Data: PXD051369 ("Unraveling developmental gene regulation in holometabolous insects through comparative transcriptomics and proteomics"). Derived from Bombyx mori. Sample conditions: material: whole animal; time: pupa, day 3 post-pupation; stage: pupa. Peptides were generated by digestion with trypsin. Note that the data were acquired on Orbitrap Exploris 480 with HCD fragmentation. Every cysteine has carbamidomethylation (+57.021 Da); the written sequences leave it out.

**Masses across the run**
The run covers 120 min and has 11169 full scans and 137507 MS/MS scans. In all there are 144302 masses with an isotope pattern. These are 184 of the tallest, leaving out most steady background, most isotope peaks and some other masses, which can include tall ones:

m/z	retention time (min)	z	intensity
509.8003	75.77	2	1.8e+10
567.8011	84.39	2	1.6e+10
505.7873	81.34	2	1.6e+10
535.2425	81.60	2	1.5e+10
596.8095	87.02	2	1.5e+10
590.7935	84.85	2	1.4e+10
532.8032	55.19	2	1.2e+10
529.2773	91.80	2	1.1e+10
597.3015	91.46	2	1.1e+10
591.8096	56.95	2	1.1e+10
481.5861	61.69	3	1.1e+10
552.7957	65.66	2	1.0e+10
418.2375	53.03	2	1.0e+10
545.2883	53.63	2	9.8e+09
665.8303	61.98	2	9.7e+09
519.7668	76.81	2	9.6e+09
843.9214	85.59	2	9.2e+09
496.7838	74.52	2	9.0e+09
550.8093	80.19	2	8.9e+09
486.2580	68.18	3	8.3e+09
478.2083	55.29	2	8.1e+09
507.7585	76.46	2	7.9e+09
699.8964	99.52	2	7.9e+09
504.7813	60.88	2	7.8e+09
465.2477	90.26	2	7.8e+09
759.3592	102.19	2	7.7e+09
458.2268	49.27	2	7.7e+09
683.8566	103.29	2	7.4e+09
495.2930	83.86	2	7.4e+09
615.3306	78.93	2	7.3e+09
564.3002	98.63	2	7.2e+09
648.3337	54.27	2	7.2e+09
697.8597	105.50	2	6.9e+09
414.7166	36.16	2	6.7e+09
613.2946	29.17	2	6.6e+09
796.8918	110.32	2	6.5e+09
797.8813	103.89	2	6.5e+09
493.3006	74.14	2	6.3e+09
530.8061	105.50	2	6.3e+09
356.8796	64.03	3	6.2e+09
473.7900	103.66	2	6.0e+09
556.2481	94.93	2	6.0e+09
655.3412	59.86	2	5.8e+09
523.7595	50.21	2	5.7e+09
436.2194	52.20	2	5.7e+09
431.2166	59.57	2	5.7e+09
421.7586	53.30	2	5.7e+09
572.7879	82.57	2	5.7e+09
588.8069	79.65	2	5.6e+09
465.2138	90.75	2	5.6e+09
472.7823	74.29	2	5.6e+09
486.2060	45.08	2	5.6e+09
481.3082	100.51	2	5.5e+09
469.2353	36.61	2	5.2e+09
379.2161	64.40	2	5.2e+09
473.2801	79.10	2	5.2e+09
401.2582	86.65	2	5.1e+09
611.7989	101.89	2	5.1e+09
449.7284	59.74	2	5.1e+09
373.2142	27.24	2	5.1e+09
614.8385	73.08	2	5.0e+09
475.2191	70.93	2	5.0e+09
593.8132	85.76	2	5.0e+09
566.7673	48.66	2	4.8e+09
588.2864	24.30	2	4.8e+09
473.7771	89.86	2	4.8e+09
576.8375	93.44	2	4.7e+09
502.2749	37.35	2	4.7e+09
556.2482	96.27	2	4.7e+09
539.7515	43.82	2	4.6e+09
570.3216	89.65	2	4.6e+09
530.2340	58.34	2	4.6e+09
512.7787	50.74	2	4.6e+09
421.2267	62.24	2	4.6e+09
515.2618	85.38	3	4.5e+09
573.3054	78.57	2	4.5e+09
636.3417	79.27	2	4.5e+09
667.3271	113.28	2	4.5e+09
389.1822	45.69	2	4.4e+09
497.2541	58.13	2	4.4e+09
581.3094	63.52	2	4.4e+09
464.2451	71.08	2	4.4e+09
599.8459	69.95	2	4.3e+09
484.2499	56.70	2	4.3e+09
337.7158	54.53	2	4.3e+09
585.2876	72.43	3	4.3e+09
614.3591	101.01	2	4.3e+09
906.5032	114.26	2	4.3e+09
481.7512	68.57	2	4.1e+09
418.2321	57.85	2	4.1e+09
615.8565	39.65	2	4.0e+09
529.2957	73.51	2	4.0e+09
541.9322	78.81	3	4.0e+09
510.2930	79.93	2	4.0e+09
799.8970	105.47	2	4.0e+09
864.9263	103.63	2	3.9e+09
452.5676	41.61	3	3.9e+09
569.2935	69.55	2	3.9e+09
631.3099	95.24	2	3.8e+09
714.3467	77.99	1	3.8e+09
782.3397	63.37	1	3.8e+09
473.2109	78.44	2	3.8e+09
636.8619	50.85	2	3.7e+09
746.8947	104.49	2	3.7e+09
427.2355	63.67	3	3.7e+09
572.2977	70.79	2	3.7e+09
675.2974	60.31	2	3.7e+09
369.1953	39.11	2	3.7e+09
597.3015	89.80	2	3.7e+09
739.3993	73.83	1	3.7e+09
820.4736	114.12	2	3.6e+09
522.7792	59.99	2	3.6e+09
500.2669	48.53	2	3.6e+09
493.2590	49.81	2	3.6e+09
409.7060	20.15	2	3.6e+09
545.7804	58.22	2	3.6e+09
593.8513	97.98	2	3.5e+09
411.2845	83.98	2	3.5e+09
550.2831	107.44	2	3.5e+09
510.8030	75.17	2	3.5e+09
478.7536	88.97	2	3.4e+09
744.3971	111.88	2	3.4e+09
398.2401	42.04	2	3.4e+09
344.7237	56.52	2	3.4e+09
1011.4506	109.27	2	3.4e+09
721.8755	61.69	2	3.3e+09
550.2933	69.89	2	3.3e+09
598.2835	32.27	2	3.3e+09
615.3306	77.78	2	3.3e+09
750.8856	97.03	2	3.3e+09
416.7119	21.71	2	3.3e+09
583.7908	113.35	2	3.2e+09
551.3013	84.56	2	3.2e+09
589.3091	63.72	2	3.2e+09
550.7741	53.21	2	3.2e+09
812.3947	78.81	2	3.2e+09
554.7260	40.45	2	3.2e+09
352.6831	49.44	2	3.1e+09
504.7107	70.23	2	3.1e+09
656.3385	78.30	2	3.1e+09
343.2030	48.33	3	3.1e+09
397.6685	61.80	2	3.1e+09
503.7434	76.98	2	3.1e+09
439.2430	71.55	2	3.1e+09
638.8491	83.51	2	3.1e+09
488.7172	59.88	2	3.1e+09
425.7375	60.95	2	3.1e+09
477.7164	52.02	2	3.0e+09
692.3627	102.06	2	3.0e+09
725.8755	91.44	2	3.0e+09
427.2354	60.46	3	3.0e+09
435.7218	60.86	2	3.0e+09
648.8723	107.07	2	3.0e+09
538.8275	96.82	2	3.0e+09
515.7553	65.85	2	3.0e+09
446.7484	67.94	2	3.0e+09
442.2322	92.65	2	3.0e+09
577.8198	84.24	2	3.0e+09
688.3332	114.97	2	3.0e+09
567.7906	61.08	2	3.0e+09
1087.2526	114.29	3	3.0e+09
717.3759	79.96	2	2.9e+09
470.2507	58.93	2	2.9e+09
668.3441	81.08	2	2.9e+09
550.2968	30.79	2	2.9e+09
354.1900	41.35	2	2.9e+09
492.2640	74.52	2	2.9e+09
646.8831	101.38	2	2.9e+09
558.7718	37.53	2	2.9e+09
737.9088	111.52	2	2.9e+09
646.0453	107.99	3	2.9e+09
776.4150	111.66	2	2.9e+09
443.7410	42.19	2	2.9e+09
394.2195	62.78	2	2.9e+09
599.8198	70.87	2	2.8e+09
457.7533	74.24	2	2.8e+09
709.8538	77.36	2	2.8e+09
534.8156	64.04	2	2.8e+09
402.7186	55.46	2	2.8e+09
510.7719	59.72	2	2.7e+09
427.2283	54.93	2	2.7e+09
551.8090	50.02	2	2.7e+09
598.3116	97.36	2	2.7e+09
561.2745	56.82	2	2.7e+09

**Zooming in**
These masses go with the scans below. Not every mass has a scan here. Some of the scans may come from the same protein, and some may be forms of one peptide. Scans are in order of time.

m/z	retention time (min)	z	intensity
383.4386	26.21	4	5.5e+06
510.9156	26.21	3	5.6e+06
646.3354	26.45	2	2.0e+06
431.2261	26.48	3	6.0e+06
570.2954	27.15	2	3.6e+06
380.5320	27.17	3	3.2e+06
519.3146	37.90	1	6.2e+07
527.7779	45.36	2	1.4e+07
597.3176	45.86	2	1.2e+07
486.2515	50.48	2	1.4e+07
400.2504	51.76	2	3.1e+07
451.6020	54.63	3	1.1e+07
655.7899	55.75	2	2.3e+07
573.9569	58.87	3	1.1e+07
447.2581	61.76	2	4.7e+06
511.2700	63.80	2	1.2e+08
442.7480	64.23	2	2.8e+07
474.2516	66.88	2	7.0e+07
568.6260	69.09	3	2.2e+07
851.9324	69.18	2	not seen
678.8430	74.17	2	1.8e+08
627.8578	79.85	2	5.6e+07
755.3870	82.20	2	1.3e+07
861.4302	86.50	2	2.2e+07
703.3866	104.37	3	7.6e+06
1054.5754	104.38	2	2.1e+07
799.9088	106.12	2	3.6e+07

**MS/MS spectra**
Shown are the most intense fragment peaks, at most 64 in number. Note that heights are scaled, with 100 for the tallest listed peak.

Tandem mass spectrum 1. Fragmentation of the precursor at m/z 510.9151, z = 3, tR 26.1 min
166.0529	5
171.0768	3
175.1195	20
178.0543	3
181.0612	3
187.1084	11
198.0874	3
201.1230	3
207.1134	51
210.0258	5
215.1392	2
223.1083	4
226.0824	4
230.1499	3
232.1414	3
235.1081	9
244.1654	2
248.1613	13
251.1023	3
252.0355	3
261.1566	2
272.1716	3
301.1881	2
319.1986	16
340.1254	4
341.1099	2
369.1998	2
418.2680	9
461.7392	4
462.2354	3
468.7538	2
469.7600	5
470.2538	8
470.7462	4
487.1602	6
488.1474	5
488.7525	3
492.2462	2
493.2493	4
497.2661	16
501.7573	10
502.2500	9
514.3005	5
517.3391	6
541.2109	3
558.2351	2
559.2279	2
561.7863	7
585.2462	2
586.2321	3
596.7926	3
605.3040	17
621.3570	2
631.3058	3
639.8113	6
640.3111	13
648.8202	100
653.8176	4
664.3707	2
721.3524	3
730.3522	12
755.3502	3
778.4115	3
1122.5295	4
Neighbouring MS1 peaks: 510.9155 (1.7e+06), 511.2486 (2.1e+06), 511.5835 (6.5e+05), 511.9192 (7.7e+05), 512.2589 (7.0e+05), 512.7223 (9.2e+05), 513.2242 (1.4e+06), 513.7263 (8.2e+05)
Peak annotations: y1 at 175.1195, y4 at 514.3005, y7++ at 468.7538, y8++ at 497.2661, y9++ at 561.7863, y10++ at 605.3040, y11++ at 648.8202, y12++ at 730.3522, b2 at 235.1081, y8-NH3++ at 488.7525, y10-NH3++ at 596.7926, y11-H2O++ at 639.8113, y11-NH3++ at 640.3111, y12-H2O++ at 721.3524, a2 at 207.1134, YS-CO internal at 223.1083, YS internal at 251.1023
Plausible peptides:
* AYSSEGHERPLER (0.99)
Source protein: Integrin alpha-PS2 (A0A8R2QUN7)
Looks chimeric with: QNNM[Oxidation]VVATK (2+, m/z 510.76): y2 at 248.1613, y3 at 319.1986, y4 at 418.2680, y5 at 517.3391, y6 at 664.3707, y7 at 778.4115

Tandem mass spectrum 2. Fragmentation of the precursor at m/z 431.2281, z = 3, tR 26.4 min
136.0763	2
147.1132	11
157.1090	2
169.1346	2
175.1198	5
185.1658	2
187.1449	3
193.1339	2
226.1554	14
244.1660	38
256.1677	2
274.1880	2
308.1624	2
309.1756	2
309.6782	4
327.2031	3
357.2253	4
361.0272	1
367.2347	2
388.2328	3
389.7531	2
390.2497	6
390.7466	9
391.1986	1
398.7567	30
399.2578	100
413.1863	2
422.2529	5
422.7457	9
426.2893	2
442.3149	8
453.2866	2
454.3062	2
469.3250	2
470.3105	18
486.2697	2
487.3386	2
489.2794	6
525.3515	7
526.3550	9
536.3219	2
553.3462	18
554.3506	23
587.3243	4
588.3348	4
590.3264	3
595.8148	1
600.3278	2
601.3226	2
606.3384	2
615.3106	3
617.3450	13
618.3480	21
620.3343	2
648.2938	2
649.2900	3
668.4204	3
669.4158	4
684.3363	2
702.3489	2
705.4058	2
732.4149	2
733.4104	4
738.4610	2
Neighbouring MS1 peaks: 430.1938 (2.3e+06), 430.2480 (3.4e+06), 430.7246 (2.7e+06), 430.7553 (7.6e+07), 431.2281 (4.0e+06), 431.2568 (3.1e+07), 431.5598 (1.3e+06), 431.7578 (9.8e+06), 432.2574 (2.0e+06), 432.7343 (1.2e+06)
Peak annotations: y1 at 175.1198, y2 at 274.1880, y3 at 388.2328, y4 at 489.2794, y5 at 590.3264, y10++ at 595.8148, b4 at 486.2697, b5 at 615.3106, b5++ at 308.1624, b6 at 702.3489, y1-H2O at 157.1090, b6-H2O at 684.3363, a2 at 187.1449
Plausible peptides:
* TLRDESTTNVR (0.90)
Source protein: Eukaryotic translation initiation factor 2A (A0A8R2AJV1)

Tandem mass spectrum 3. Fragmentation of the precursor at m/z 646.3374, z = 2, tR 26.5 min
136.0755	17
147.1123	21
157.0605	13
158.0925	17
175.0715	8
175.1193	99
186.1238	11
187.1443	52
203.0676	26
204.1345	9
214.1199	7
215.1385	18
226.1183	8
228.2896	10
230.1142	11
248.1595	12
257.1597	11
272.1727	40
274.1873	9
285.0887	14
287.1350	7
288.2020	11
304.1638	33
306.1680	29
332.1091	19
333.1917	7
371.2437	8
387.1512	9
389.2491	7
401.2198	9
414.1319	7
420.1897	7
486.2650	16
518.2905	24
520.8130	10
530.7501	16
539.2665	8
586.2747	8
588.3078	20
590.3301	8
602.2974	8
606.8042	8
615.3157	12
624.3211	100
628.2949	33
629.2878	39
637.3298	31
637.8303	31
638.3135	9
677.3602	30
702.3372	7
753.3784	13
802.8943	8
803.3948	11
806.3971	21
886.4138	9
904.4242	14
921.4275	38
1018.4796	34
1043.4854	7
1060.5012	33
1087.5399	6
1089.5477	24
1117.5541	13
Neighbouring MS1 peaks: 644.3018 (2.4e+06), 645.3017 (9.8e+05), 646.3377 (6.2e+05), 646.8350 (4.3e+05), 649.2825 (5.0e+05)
Same neutral mass as scan 2, at another charge and at about the same time. The peaks in common include that scan's b4, b5, b6, y1, y2 and y5.
Peak annotations: y1 at 175.1193, y2 at 274.1873, y5 at 590.3301, y6 at 677.3602, y7 at 806.3971, y8 at 921.4275, y9++ at 539.2665, b2 at 215.1385, b3 at 371.2437, b4 at 486.2650, b5 at 615.3157, b6 at 702.3372, b7 at 803.3948, b8 at 904.4242, b9 at 1018.4796, b10 at 1117.5541, y1-NH3 at 158.0925, y2-NH3 at 257.1597, y9-NH3 at 1060.5012, y9-NH3++ at 530.7501, b8-H2O at 886.4138, a2 at 187.1443, a10 at 1089.5477, prec-H2O++ at 637.3298, prec-NH3++ at 637.8303, NV-CO internal at 186.1238, NV internal at 214.1199, DES internal at 332.1091
Plausible peptides:
* TLRDESTTNVR (0.99)
Source protein: Eukaryotic translation initiation factor 2A (A0A8R2AJV1)

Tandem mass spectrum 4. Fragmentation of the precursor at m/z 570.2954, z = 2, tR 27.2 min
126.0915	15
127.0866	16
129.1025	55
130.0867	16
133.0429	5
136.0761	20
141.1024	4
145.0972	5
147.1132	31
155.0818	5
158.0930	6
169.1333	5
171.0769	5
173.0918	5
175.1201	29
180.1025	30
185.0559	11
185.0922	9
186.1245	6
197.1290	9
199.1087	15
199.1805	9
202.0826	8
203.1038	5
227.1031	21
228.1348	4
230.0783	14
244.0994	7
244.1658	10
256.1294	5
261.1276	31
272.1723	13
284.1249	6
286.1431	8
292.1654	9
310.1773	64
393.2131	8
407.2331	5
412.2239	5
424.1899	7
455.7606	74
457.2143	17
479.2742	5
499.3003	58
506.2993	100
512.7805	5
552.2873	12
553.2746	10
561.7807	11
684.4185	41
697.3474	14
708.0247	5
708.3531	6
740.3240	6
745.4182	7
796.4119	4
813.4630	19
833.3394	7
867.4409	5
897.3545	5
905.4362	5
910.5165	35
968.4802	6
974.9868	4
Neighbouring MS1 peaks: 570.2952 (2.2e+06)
Peak annotations: y1 at 175.1201, y4 at 499.3003, y6 at 684.4185, y7 at 813.4630, y7++ at 407.2331, y8 at 910.5165, y8++ at 455.7606, y9++ at 512.7805, b2 at 230.0783, y1-NH3 at 158.0930, a2 at 202.0826, prec-NH3++ at 561.7807, PEG internal at 284.1249, PEGK internal at 412.2239
Plausible peptides:
* DNPEGKPNLR (0.99)
Source protein: Eukaryotic translation initiation factor 2A (A0A8R2AJV1)

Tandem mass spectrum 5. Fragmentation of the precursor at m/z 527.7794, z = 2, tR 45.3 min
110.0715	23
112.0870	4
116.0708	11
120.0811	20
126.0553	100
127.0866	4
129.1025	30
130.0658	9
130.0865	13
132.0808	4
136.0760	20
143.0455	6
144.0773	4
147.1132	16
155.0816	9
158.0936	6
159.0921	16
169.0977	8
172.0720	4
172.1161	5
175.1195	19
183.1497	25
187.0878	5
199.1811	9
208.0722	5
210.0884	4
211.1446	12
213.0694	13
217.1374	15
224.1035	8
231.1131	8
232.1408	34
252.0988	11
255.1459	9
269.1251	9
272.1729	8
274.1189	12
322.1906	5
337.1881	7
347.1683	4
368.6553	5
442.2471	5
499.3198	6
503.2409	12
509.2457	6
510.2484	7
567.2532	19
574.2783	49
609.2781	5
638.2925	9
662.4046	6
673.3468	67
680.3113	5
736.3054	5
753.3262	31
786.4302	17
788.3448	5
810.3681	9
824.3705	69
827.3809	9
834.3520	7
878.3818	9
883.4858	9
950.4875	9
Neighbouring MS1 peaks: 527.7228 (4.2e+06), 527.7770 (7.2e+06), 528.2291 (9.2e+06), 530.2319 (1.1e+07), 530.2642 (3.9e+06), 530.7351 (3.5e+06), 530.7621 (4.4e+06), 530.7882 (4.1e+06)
Peak annotations: y1 at 175.1195, y2 at 272.1729, y4 at 503.2409, y5 at 574.2783, y6 at 673.3468, y7 at 786.4302, y8 at 883.4858, y8++ at 442.2471, b2 at 172.0720, b3 at 269.1251, y1-NH3 at 158.0936, y2-NH3 at 255.1459, b3-NH3 at 252.0988, a2 at 144.0773, imm(R-NH3) at 112.0870
Plausible peptides:
* NGPIVACAPR (0.99)
Source protein: Integrin alpha-PS2 (A0A8R2QUN7)

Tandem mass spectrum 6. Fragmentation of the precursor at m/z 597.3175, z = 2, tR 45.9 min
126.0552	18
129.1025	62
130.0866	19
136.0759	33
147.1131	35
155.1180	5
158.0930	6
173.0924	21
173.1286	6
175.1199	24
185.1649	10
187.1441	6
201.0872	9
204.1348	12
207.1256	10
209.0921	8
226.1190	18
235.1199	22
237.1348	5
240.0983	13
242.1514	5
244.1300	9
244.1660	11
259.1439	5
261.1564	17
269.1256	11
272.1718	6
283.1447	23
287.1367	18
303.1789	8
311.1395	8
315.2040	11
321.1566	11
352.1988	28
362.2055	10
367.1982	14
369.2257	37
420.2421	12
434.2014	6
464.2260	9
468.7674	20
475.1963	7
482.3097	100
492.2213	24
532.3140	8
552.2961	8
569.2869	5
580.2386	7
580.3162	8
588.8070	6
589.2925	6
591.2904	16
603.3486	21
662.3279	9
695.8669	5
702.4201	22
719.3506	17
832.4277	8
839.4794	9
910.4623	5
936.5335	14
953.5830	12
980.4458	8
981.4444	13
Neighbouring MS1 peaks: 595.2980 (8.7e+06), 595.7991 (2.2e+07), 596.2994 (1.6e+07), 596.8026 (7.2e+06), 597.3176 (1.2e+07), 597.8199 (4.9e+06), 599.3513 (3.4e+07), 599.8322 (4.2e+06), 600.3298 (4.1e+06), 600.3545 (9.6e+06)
Peak annotations: y1 at 147.1131, y2 at 261.1564, y3 at 362.2055, y5 at 532.3140, y6 at 603.3486, y7 at 702.4201, y8 at 839.4794, y8++ at 420.2421, y9 at 936.5335, y9++ at 468.7674, b4 at 492.2213, b5 at 591.2904, b6 at 662.3279, b7 at 719.3506, b8 at 832.4277, y1-H2O at 129.1025, y1-NH3 at 130.0866, y2-NH3 at 244.1300, b2-H2O at 240.0983, b4-NH3 at 475.1963, a4 at 464.2260, prec-NH3++ at 588.8070, AGL internal at 242.1514
Plausible peptides:
* [Acetyl]-TNPHVAGLTNK (0.99)
Source protein: Eukaryotic translation initiation factor 2A (A0A8R2AJV1)

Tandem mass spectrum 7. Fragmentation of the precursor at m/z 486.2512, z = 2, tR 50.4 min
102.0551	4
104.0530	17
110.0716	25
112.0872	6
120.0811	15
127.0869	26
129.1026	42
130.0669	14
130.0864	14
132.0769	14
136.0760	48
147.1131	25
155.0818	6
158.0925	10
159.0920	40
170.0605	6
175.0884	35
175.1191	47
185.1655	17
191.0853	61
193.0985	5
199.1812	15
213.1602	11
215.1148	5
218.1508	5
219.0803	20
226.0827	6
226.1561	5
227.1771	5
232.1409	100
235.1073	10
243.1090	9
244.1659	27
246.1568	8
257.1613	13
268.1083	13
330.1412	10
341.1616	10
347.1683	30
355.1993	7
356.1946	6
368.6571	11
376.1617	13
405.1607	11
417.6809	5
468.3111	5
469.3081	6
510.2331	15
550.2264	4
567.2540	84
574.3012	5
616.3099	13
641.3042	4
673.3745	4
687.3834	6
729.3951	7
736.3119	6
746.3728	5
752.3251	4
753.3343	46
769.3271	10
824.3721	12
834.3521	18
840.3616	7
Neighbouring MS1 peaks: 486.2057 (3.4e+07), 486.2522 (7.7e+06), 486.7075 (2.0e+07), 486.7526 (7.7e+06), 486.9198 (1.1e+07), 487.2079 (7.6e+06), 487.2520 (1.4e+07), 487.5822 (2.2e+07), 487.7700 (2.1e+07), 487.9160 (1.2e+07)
Peak annotations: y1 at 147.1131, y2 at 244.1659, y5 at 616.3099, y6 at 729.3951, b2 at 243.1090, b3 at 356.1946, y1-H2O at 129.1026, y1-NH3 at 130.0864, y2-H2O at 226.1561, y3-H2O at 355.1993, b2-NH3 at 226.0827, a2 at 215.1148, imm(E) at 102.0551, imm(W) at 159.0920
Plausible peptides:
* NQIGWEPK (0.50)
Source protein: Eukaryotic translation initiation factor 2A (A0A8R2AJV1), if the peptide is right

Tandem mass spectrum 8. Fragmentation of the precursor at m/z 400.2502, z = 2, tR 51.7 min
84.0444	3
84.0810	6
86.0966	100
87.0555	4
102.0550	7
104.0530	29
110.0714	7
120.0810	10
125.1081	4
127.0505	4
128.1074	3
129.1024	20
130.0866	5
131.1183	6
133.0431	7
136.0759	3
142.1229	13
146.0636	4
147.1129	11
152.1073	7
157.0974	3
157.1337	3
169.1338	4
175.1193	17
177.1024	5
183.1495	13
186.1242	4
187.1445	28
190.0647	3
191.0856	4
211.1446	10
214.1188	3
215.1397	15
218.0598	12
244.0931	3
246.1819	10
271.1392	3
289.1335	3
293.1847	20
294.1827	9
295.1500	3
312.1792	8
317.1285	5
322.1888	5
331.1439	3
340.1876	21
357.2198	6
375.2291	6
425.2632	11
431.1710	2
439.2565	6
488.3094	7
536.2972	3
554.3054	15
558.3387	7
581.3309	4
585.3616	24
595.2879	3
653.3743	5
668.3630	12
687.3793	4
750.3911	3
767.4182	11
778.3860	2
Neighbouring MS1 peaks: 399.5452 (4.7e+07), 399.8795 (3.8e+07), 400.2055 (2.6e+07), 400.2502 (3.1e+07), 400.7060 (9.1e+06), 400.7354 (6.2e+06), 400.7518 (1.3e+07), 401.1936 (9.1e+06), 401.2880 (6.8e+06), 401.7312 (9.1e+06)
Peak annotations: y1 at 147.1129, y2 at 246.1819, y3 at 375.2291, y4 at 488.3094, y5 at 585.3616, y5++ at 293.1847, b2 at 215.1397, y1-H2O at 129.1024, y1-NH3 at 130.0866, b3-H2O at 294.1827, a2 at 187.1445, PI-CO internal at 183.1495, PI internal at 211.1446, PIE internal at 340.1876, PIEV internal at 439.2565, imm(E-H2O) at 84.0444, imm(K-NH3) at 84.0810, imm(L/I) at 86.0966, imm(E) at 102.0550
Plausible peptides:
* LTPIEVK (0.80)
Source protein: Integrin alpha-PS2 (A0A8R2QUN7), if the peptide is right

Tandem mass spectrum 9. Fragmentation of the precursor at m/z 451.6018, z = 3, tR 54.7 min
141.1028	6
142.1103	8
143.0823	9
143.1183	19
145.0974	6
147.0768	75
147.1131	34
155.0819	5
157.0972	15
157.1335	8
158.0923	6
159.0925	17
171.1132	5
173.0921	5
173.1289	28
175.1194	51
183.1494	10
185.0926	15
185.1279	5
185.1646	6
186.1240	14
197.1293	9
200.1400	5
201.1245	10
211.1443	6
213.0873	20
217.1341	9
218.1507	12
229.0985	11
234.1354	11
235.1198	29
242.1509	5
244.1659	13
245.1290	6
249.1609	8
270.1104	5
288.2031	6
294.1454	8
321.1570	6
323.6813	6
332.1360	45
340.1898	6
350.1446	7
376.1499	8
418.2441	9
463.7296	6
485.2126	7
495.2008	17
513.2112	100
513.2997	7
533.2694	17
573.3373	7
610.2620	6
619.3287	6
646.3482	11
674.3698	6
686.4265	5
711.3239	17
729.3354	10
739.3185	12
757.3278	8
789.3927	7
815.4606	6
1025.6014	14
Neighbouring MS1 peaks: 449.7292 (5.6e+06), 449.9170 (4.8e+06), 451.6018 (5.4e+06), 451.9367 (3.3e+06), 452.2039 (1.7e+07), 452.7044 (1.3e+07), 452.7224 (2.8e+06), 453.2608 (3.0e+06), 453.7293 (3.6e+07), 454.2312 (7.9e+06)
Peak annotations: y1 at 147.1131, y2 at 218.1507, y5 at 573.3373, y6 at 686.4265, y7 at 815.4606, y9 at 1025.6014, y9++ at 513.2997, b2 at 143.0823, y2-H2O at 200.1400, y2-NH3 at 201.1245
Plausible peptides:
* AAGKPLELNQLAK (0.90)
Source protein: Eukaryotic translation initiation factor 2A (A0A8R2AJV1)

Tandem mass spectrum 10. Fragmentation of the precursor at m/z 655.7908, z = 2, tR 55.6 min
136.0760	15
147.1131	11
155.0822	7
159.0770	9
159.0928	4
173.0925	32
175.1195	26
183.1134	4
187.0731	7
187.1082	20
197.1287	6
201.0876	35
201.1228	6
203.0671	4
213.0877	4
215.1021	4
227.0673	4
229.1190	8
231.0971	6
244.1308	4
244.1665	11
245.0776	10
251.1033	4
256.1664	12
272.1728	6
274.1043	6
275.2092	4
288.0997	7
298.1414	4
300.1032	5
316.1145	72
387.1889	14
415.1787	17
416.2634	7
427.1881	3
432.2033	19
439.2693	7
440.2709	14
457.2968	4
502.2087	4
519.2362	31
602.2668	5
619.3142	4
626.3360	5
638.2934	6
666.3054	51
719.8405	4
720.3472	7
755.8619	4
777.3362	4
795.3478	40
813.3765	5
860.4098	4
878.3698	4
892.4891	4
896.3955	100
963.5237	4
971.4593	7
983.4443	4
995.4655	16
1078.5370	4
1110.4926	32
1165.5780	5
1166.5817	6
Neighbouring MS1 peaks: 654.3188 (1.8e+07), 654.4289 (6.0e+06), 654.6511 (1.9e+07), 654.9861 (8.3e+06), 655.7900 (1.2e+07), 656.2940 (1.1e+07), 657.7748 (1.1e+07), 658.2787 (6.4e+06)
Peak annotations: y1 at 175.1195, y3 at 432.2033, y4 at 519.2362, y5 at 666.3054, y6 at 795.3478, y7 at 896.3955, y8 at 995.4655, y9 at 1110.4926, b2 at 201.0876, b3 at 316.1145, y4-NH3 at 502.2087, y6-H2O at 777.3362, a2 at 173.0925, VT-H2O internal at 183.1134, DV-CO internal at 187.1082, VT internal at 201.1228, TE-H2O internal at 213.0877, DV internal at 215.1021, ED-H2O internal at 227.0673, TE internal at 231.0971, ED internal at 245.0776
Plausible peptides:
* AEDVTEFSPCR (0.99)
Source protein: Integrin alpha-PS2 (A0A8R2QUN7)

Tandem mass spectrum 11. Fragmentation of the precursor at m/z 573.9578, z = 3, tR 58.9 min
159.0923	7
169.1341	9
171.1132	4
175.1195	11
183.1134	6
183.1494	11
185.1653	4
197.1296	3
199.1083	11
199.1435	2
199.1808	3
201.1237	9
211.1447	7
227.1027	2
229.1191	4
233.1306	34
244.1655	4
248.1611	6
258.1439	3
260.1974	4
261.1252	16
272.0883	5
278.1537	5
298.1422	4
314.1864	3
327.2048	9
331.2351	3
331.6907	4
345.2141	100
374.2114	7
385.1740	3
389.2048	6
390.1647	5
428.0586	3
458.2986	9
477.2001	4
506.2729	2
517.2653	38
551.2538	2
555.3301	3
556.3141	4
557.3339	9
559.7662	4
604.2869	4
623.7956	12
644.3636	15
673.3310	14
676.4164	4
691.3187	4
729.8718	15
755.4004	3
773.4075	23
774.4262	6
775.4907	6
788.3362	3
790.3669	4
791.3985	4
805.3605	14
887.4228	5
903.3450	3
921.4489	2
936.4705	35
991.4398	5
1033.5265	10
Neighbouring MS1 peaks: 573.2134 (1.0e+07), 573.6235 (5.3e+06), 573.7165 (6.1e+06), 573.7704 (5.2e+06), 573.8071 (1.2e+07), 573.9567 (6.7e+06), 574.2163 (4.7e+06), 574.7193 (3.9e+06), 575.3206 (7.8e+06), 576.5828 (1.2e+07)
Peak annotations: y1 at 175.1195, y4 at 506.2729, y5++ at 331.6907, y6++ at 389.2048, y9++ at 559.7662, y11++ at 623.7956, y12++ at 673.3310, y13++ at 729.8718, b2 at 261.1252, b3 at 374.2114, y9-NH3++ at 551.2538, b2-CH4SO at 197.1296, a2 at 233.1306, APE internal at 298.1422
Plausible peptides:
* M[Oxidation]ILVGAPEDDRYPAR selected as M+1 (0.99)
Source protein: Integrin alpha-PS2 (A0A8R2QUN7)

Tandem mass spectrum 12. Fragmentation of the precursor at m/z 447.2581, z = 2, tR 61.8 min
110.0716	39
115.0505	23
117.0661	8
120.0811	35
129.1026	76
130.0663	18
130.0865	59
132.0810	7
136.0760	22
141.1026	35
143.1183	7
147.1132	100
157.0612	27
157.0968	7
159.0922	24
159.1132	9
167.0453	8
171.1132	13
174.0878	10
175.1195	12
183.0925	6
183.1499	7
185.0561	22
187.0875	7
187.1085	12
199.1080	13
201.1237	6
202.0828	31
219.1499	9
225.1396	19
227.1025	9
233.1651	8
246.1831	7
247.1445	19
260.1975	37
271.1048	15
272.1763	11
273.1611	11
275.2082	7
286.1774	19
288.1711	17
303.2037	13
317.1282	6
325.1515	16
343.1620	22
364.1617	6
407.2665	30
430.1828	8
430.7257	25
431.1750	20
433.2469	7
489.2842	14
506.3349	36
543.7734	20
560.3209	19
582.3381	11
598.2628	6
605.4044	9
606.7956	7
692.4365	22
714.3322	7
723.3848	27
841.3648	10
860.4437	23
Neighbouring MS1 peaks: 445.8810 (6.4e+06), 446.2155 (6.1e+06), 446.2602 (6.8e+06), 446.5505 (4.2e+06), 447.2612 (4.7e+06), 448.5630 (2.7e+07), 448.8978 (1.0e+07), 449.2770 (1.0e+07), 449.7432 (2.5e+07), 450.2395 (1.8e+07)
Peak annotations: y1 at 147.1132, y2 at 260.1975, y3 at 407.2665, y4 at 506.3349, y5 at 605.4044, y5++ at 303.2037, y6 at 692.4365, b2 at 202.0828, y1-H2O at 129.1026, y1-NH3 at 130.0865, b2-NH3 at 185.0561, b3-H2O at 271.1048, a2 at 174.0878, SVV internal at 286.1774, SVVF internal at 433.2469, imm(F) at 120.0811
Plausible peptides:
* SNSVVFLK (0.98)
Source protein: Integrin alpha-PS2 (A0A8R2QUN7)

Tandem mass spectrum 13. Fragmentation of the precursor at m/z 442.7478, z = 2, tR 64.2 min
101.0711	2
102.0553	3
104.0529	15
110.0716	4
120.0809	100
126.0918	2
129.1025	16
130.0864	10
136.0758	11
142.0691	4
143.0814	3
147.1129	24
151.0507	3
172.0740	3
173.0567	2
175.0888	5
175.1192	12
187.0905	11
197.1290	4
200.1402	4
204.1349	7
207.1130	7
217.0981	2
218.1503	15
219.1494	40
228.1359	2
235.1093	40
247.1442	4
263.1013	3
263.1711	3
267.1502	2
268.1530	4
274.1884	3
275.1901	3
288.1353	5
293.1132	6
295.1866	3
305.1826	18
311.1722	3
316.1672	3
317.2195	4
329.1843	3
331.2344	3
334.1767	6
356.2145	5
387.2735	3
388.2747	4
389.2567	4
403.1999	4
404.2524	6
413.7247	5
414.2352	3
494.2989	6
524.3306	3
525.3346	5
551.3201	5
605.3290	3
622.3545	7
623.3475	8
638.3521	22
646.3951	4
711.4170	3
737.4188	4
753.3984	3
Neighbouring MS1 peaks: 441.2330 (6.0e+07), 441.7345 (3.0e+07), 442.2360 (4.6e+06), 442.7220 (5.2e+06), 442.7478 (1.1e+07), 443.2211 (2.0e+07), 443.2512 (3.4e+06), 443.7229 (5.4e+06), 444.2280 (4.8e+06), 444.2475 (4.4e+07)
Peak annotations: y1 at 147.1129, y2 at 218.1503, y3 at 305.1826, y4 at 404.2524, y5 at 551.3201, y6 at 638.3521, y7 at 737.4188, b2 at 247.1442, b3 at 334.1767, y1-H2O at 129.1025, y1-NH3 at 130.0864, y2-H2O at 200.1402, b3-H2O at 316.1672, a2 at 219.1494, SF-CO internal at 207.1130, SF-H2O internal at 217.0981, SF internal at 235.1093, imm(F) at 120.0809
Plausible peptides:
* FVSFVSAK (0.99)
Source protein: Integrin alpha-PS2 (A0A8R2QUN7)

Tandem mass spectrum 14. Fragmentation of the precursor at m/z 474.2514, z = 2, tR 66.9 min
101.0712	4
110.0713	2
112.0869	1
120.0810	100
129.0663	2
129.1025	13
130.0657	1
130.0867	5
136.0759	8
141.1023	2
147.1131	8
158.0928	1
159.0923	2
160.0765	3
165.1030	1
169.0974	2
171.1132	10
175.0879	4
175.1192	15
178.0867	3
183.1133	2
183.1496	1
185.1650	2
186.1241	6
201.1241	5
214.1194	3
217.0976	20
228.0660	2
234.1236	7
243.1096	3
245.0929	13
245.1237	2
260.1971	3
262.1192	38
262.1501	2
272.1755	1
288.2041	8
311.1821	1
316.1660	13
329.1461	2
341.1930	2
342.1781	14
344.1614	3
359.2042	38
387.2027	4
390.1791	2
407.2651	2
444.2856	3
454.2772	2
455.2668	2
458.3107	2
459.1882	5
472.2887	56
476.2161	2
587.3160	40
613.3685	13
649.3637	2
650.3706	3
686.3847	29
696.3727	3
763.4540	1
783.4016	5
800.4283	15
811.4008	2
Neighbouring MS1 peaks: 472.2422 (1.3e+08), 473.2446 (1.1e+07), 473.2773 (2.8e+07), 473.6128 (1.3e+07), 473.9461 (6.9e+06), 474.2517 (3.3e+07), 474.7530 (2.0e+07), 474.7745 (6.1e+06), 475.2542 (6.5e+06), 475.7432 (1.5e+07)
Peak annotations: y1 at 175.1192, y2 at 262.1501, y3 at 359.2042, y4 at 472.2887, y5 at 587.3160, y6 at 686.3847, y7 at 800.4283, b2 at 262.1192, b4 at 476.2161, y1-NH3 at 158.0928, y2-NH3 at 245.1237, y3-H2O at 341.1930, y3-NH3 at 342.1781, y4-H2O at 454.2772, y4-NH3 at 455.2668, y7-NH3 at 783.4016, b2-NH3 at 245.0929, b3-NH3 at 344.1614, b4-NH3 at 459.1882, a2 at 234.1236, NV-CO internal at 186.1241, NV internal at 214.1194, NVD internal at 329.1461, imm(R-NH3) at 112.0869, imm(F) at 120.0810
Plausible peptides:
* FNVDIPSR (0.99)
Source protein: Integrin alpha-PS2 (A0A8R2QUN7)

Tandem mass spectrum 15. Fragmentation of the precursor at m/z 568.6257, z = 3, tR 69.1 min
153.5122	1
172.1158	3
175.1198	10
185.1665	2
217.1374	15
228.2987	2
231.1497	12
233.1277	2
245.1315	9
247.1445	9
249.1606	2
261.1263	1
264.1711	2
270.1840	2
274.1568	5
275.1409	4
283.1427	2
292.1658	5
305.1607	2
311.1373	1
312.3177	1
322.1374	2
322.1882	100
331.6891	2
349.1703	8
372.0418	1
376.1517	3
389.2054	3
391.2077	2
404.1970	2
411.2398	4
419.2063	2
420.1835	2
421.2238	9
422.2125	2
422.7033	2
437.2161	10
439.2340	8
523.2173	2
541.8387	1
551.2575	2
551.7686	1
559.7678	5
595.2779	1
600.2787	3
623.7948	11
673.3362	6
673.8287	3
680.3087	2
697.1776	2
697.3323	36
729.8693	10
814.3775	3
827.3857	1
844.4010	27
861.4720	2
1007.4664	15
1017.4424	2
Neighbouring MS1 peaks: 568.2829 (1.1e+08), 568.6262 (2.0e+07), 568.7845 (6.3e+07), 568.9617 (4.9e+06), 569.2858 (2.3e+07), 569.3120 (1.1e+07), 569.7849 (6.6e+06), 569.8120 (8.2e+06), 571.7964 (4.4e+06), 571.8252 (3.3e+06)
Peak annotations: y1 at 175.1198, y5++ at 331.6891, y6++ at 389.2054, y9++ at 559.7678, y10++ at 595.2779, y11++ at 623.7948, y12++ at 673.3362, y13++ at 729.8693, b2 at 245.1315, y9-NH3++ at 551.2575, a2 at 217.1374
Plausible peptides:
* MILVGAPEDDRYPAR selected as M+1 (0.99)
Source protein: Integrin alpha-PS2 (A0A8R2QUN7)

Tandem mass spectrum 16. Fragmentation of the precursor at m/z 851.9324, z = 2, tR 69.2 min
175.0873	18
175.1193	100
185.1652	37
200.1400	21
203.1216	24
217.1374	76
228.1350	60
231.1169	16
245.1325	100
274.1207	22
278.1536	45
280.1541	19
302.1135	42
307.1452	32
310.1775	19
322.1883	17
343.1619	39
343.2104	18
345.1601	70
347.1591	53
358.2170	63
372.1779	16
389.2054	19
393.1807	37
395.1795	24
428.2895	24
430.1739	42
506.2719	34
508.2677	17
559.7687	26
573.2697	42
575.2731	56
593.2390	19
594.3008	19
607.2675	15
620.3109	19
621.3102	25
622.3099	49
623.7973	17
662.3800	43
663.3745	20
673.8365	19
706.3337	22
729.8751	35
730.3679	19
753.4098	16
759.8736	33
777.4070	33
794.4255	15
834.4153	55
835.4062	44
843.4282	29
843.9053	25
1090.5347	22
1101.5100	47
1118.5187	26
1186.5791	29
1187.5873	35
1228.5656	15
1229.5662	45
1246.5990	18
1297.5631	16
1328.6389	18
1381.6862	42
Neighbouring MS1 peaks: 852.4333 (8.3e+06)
Peak annotations: y1 at 175.1193, y3 at 343.2104, y4 at 506.2719, y5 at 662.3800, y6 at 777.4070, y9 at 1118.5187, y9++ at 559.7687, y11 at 1246.5990, y11++ at 623.7973, y13++ at 729.8751, b2 at 245.1325, b3 at 358.2170, y9-NH3 at 1101.5100, y11-H2O at 1228.5656, y11-NH3 at 1229.5662, y12-NH3 at 1328.6389, a2 at 217.1374, prec-NH3++ at 843.4282, VGA internal at 228.1350
Plausible peptides:
* MILVGAPEDDRYPAR (0.99)
Source protein: Integrin alpha-PS2 (A0A8R2QUN7)

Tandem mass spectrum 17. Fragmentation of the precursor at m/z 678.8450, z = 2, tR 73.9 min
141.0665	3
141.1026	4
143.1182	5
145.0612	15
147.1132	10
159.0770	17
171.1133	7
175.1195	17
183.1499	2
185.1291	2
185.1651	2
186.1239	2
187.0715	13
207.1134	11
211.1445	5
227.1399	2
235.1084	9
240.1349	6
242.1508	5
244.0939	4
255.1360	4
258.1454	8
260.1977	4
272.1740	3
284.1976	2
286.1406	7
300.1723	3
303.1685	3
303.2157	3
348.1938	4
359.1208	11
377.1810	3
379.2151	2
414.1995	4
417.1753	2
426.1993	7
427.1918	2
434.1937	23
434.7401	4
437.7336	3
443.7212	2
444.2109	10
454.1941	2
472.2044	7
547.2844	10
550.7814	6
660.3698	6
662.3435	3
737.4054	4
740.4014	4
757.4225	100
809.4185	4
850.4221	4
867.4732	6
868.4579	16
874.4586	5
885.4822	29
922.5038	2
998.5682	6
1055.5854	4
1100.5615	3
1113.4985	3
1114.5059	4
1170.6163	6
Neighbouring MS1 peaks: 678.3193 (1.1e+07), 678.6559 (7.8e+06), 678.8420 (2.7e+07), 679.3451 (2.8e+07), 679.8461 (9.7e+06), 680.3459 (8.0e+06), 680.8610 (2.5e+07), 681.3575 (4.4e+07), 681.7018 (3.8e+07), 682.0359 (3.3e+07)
Peak annotations: y1 at 175.1195, y2 at 272.1740, y7 at 809.4185, y8 at 922.5038, y10 at 1170.6163, b2 at 187.0715, b4-H2O at 417.1753, a2 at 159.0770
Plausible peptides:
* GETFLTATTYPR (0.60)
Source protein: Eukaryotic translation initiation factor 2A (A0A8R2AJV1), if the peptide is right

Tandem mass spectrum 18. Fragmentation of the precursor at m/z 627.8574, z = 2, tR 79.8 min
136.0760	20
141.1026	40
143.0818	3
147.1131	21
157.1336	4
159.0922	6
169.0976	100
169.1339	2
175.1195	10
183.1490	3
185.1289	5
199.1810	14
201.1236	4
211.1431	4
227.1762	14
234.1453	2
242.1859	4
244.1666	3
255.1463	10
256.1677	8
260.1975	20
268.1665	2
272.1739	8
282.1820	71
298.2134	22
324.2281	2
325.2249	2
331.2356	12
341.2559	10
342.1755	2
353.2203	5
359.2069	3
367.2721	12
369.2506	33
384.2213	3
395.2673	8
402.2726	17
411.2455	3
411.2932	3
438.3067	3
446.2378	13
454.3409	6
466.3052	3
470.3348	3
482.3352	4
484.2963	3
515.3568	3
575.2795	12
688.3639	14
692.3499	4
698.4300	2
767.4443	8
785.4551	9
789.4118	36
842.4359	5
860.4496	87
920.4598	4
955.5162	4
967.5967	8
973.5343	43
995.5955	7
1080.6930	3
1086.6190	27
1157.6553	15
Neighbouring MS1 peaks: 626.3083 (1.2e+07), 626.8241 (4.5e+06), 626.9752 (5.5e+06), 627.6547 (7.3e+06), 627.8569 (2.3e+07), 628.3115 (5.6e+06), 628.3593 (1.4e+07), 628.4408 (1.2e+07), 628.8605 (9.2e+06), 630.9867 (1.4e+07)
Peak annotations: y1 at 175.1195, y2 at 272.1739, y3 at 359.2069, y4 at 446.2378, y5 at 575.2795, y6 at 688.3639, y7 at 789.4118, y8 at 860.4496, y9 at 973.5343, y10 at 1086.6190, y11 at 1157.6553, b2 at 169.0976, b3 at 282.1820, b4 at 395.2673, b5 at 466.3052, y2-NH3 at 255.1463, y3-NH3 at 342.1755, y8-H2O at 842.4359, y9-H2O at 955.5162, a2 at 141.1026, a4 at 367.2721, a5 at 438.3067, AL-CO internal at 157.1336, AL internal at 185.1289, LI-CO internal at 199.1810, LI internal at 227.1762, ALI internal at 298.2134, ALIA internal at 369.2506
Plausible peptides:
* PALIATLESSPR (0.99)
Source protein: Integrin alpha-PS2 (A0A8R2QUN7)

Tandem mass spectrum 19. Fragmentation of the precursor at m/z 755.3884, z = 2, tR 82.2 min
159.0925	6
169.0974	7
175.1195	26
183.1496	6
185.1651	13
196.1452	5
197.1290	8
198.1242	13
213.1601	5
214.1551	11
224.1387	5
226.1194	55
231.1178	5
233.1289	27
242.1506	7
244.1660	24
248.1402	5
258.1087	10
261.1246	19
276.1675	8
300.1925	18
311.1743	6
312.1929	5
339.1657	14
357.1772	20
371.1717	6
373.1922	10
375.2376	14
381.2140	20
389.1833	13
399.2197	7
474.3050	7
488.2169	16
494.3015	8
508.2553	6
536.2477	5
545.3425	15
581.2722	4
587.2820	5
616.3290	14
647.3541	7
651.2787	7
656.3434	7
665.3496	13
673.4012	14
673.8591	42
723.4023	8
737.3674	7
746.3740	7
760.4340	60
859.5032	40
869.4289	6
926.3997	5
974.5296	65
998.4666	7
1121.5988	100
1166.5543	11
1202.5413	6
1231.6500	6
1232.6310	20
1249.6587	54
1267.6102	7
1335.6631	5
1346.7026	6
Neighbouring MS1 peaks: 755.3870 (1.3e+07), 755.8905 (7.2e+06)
Peak annotations: y1 at 175.1195, y2 at 276.1675, y3 at 375.2376, y4 at 474.3050, y5 at 545.3425, y6 at 673.4012, y7 at 760.4340, y8 at 859.5032, y9 at 974.5296, y10 at 1121.5988, y11 at 1249.6587, y12 at 1346.7026, y12++ at 673.8591, b2 at 261.1246, b3 at 389.1833, b4 at 536.2477, b5 at 651.2787, b12 at 1335.6631, y11-H2O at 1231.6500, y11-NH3 at 1232.6310, y11-H2O++ at 616.3290, y12-NH3++ at 665.3496, b3-H2O at 371.1717, a2 at 233.1289, a4 at 508.2553, PQ-CO internal at 198.1242, PQ internal at 226.1194, VVT internal at 300.1925, PQFD internal at 488.2169, PQFDV internal at 587.2820
Plausible peptides:
* YPQFDVSQAVVTR (0.99)
Source protein: Eukaryotic translation initiation factor 2A (A0A8R2AJV1)

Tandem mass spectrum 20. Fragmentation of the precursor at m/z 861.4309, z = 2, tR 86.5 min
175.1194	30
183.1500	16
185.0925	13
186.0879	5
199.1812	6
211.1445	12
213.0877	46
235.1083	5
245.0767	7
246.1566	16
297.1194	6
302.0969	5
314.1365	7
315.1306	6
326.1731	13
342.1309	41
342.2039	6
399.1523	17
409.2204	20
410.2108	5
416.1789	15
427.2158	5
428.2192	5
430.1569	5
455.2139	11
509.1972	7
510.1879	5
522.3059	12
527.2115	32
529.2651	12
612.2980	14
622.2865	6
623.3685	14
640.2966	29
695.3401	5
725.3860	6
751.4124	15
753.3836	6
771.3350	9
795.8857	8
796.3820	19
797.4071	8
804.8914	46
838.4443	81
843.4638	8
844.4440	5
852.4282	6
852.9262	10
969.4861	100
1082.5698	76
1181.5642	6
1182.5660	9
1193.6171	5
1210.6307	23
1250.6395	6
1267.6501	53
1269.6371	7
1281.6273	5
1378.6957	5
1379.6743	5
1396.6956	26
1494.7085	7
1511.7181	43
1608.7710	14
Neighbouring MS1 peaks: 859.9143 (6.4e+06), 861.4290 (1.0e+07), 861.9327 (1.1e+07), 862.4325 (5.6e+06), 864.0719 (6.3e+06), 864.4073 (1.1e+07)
Peak annotations: y1 at 175.1194, y2 at 246.1566, y3 at 409.2204, y4 at 522.3059, y6 at 751.4124, y7 at 838.4443, y8 at 969.4861, y9 at 1082.5698, y10 at 1210.6307, y11 at 1267.6501, y12 at 1396.6956, y13 at 1511.7181, y14 at 1608.7710, y14++ at 804.8914, b2 at 211.1445, b3 at 326.1731, b4 at 455.2139, b6 at 640.2966, b7 at 753.3836, y12-NH3 at 1379.6743, y14-H2O++ at 795.8857, y14-NH3++ at 796.3820, b6-H2O at 622.2865, a2 at 183.1500, a6 at 612.2980, a7 at 725.3860, prec-H2O++ at 852.4282, prec-NH3++ at 852.9262, PD-CO internal at 185.0925, GQ internal at 186.0879, PD internal at 213.0877, YA internal at 235.1083, DE internal at 245.0767, EGQ-H2O internal at 297.1194, DEG internal at 302.0969, EGQ internal at 315.1306, PDE internal at 342.1309, PDEG internal at 399.1523, DEGQ internal at 430.1569, PDEGQ internal at 527.2115
Plausible peptides:
* IPDEGQLMSQTLYAR (0.99)
Source protein: Integrin alpha-PS2 (A0A8R2QUN7)

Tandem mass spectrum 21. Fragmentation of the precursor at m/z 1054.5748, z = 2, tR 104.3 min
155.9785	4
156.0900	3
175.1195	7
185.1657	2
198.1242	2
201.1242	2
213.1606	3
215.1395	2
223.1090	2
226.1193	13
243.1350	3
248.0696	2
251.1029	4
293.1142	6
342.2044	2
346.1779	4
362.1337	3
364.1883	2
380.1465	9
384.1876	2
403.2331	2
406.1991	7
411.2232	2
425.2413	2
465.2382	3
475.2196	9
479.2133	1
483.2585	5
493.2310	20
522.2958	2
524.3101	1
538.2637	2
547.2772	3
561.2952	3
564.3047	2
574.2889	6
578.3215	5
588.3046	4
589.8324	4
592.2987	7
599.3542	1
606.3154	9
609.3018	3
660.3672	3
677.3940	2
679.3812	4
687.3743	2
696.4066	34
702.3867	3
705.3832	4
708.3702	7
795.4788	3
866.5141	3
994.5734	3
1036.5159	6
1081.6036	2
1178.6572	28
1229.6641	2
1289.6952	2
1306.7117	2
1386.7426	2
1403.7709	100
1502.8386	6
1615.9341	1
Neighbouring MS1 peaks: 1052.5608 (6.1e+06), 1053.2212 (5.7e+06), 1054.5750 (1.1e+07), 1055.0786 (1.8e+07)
Peak annotations: y1 at 175.1195, y3 at 403.2331, y5 at 599.3542, y6 at 696.4066, y7 at 795.4788, y8 at 866.5141, y10 at 994.5734, y11 at 1081.6036, y12 at 1178.6572, y12++ at 589.8324, y13 at 1306.7117, y14 at 1403.7709, y14++ at 702.3867, y15 at 1502.8386, y16 at 1615.9341, b2 at 201.1242, b3 at 364.1883, b4 at 493.2310, b5 at 606.3154, b6 at 705.3832, y6-NH3 at 679.3812, y13-NH3 at 1289.6952, y14-NH3 at 1386.7426, b3-H2O at 346.1779, b4-H2O at 475.2196, b5-H2O at 588.3046, b6-H2O at 687.3743, a4 at 465.2382, a5 at 578.3215, a6 at 677.3940, LV-CO internal at 185.1657, PQ-CO internal at 198.1242, LV internal at 213.1606, EL-CO internal at 215.1395, SY-CO internal at 223.1090, PQ internal at 226.1193, EL internal at 243.1350, SY internal at 251.1029, YE internal at 293.1142, ELV internal at 342.2044, SYE-H2O internal at 362.1337, SYE internal at 380.1465, PSGAA internal at 384.1876, YEL internal at 406.1991, PVLD internal at 425.2413, PSGAAV internal at 483.2585, PPVLD internal at 522.2958, PQPSGA internal at 538.2637
Plausible peptides:
* LSYELVPQPSGAAVPPVLDR (0.99)
Source protein: Integrin alpha-PS2 (A0A8R2QUN7)

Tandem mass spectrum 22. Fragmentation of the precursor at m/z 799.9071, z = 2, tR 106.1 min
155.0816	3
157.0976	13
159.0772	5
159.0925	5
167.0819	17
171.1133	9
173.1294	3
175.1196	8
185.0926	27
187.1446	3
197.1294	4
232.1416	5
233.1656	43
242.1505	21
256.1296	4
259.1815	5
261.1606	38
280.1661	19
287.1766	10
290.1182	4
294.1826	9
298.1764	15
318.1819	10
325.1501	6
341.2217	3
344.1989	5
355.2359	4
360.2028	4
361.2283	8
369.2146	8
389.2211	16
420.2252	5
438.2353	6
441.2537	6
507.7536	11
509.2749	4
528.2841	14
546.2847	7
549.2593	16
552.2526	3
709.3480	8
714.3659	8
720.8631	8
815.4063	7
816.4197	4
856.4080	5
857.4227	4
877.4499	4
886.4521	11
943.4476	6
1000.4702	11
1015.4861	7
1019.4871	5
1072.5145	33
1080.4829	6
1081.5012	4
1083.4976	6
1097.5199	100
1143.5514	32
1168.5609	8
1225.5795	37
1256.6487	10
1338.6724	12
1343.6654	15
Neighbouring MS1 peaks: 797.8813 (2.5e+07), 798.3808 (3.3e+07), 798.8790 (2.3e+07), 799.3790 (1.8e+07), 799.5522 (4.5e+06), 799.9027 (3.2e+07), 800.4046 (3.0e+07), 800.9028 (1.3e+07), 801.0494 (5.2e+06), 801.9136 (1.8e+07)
Peak annotations: y1 at 175.1196, y2 at 232.1416, y3 at 360.2028, y4 at 546.2847, y5 at 709.3480, y6 at 856.4080, y7 at 943.4476, y8 at 1000.4702, y9 at 1097.5199, y9++ at 549.2593, y10 at 1168.5609, y11 at 1225.5795, y12 at 1338.6724, b2 at 261.1606, y9-NH3 at 1080.4829, a2 at 233.1656, PG internal at 155.0816, IG internal at 171.1133, IGA internal at 242.1505, FIG internal at 318.1819, FIGA internal at 389.2211, imm(W) at 159.0925
Plausible peptides:
* LFIGAPGSFYWQGR (0.99)
Source protein: Integrin alpha-PS2 (A0A8R2QUN7)
Looks chimeric with: SAPSLAGEATWSFFK (2+, m/z 799.90): b2 at 159.0772, b3 at 256.1296, y2 at 294.1826, y3 at 441.2537, y4 at 528.2841, y5 at 714.3659, y7 at 886.4521, y9 at 1072.5145, y10 at 1143.5514, y12 at 1343.6654

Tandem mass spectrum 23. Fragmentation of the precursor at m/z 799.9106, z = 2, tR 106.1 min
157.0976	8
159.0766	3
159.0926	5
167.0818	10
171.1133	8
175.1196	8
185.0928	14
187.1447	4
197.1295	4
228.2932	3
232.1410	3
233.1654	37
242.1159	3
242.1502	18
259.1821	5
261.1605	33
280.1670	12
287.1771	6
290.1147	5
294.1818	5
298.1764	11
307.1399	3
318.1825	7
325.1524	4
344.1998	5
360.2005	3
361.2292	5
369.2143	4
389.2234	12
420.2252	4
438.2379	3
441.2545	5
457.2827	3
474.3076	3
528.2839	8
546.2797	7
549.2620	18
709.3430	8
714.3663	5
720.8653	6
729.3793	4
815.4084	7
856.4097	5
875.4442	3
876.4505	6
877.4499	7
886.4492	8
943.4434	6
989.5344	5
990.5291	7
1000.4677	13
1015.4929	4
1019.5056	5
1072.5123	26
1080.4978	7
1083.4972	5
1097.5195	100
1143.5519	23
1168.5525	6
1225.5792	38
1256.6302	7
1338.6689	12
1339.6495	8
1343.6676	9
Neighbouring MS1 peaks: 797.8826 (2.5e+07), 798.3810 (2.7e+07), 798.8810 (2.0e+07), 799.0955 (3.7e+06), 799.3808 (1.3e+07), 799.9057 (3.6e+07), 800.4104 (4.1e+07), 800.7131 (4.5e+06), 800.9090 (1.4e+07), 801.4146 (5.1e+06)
The same precursor as scan 22 and at about the same time. Shared peaks include scan 22's y6, y7, y8, y9, y9++, y10, y11 and y12.
Peak annotations: y1 at 175.1196, y2 at 232.1410, y3 at 360.2005, y4 at 546.2797, y5 at 709.3430, y6 at 856.4097, y7 at 943.4434, y8 at 1000.4677, y9 at 1097.5195, y9++ at 549.2620, y10 at 1168.5525, y11 at 1225.5792, y12 at 1338.6689, b2 at 261.1605, y9-NH3 at 1080.4978, a2 at 233.1654, IG internal at 171.1133, PGS internal at 242.1159, IGA internal at 242.1502, FIG internal at 318.1825, imm(W) at 159.0926
Plausible peptides:
* LFIGAPGSFYWQGR (0.99)
Source protein: Integrin alpha-PS2 (A0A8R2QUN7)
Looks chimeric with: SAPSLAGEATWSFFK (2+, m/z 799.90): b2 at 159.0766, y2 at 294.1818, y4 at 528.2839, y5 at 714.3663, y6 at 815.4084, y7 at 886.4492, y8 at 1015.4929, y9 at 1072.5123, y10 at 1143.5519, y11 at 1256.6302, y12 at 1343.6676

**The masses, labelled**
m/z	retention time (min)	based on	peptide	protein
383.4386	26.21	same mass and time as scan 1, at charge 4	AYSSEGHERPLER	Integrin alpha-PS2 (A0A8R2QUN7)
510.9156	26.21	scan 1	AYSSEGHERPLER	Integrin alpha-PS2 (A0A8R2QUN7)
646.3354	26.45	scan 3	TLRDESTTNVR	Eukaryotic translation initiation factor 2A (A0A8R2AJV1)
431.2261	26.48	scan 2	TLRDESTTNVR	Eukaryotic translation initiation factor 2A (A0A8R2AJV1)
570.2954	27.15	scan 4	DNPEGKPNLR	Eukaryotic translation initiation factor 2A (A0A8R2AJV1)
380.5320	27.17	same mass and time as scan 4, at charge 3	DNPEGKPNLR	Eukaryotic translation initiation factor 2A (A0A8R2AJV1)
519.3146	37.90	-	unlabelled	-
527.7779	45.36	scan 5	NGPIVACAPR	Integrin alpha-PS2 (A0A8R2QUN7)
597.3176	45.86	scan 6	[Acetyl]-TNPHVAGLTNK	Eukaryotic translation initiation factor 2A (A0A8R2AJV1)
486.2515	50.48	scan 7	NQIGWEPK (only a guess)	Eukaryotic translation initiation factor 2A (A0A8R2AJV1), if the peptide is right
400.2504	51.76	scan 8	LTPIEVK (uncertain)	Integrin alpha-PS2 (A0A8R2QUN7), if the peptide is right
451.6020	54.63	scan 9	AAGKPLELNQLAK	Eukaryotic translation initiation factor 2A (A0A8R2AJV1)
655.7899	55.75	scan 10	AEDVTEFSPCR	Integrin alpha-PS2 (A0A8R2QUN7)
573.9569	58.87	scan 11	M[Oxidation]ILVGAPEDDRYPAR selected as M+1	Integrin alpha-PS2 (A0A8R2QUN7)
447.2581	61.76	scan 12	SNSVVFLK	Integrin alpha-PS2 (A0A8R2QUN7)
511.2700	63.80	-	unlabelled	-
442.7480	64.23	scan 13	FVSFVSAK	Integrin alpha-PS2 (A0A8R2QUN7)
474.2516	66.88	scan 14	FNVDIPSR	Integrin alpha-PS2 (A0A8R2QUN7)
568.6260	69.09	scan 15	MILVGAPEDDRYPAR selected as M+1	Integrin alpha-PS2 (A0A8R2QUN7)
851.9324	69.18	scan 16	MILVGAPEDDRYPAR	Integrin alpha-PS2 (A0A8R2QUN7)
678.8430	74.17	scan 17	GETFLTATTYPR (uncertain)	Eukaryotic translation initiation factor 2A (A0A8R2AJV1), if the peptide is right
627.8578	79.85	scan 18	PALIATLESSPR	Integrin alpha-PS2 (A0A8R2QUN7)
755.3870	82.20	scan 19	YPQFDVSQAVVTR	Eukaryotic translation initiation factor 2A (A0A8R2AJV1)
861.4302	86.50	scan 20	IPDEGQLMSQTLYAR	Integrin alpha-PS2 (A0A8R2QUN7)
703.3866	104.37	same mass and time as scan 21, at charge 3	LSYELVPQPSGAAVPPVLDR	Integrin alpha-PS2 (A0A8R2QUN7)
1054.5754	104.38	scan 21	LSYELVPQPSGAAVPPVLDR	Integrin alpha-PS2 (A0A8R2QUN7)
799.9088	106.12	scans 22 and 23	LFIGAPGSFYWQGR	Integrin alpha-PS2 (A0A8R2QUN7)

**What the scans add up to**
- Scans 1, 5, 10, 11, 12, 13, 14, 15, 16, 18, 20, 21, 22 and 23: 11 peptides of Integrin alpha-PS2 (A0A8R2QUN7). These scans cover residues 18-25, 50-64, 83-95, 134-151, 169-179, 213-226, 243-269, 479-486 and 604-623 of its 1508 residues. Scan 8 may belong here too.
- Scans 2, 3, 4, 6, 9 and 19: 5 peptides of Eukaryotic translation initiation factor 2A (A0A8R2AJV1). These scans cover residues 2-12, 27-37, 97-106, 200-212 and 546-558 of its 574 residues. Scans 7 and 17 may belong here too.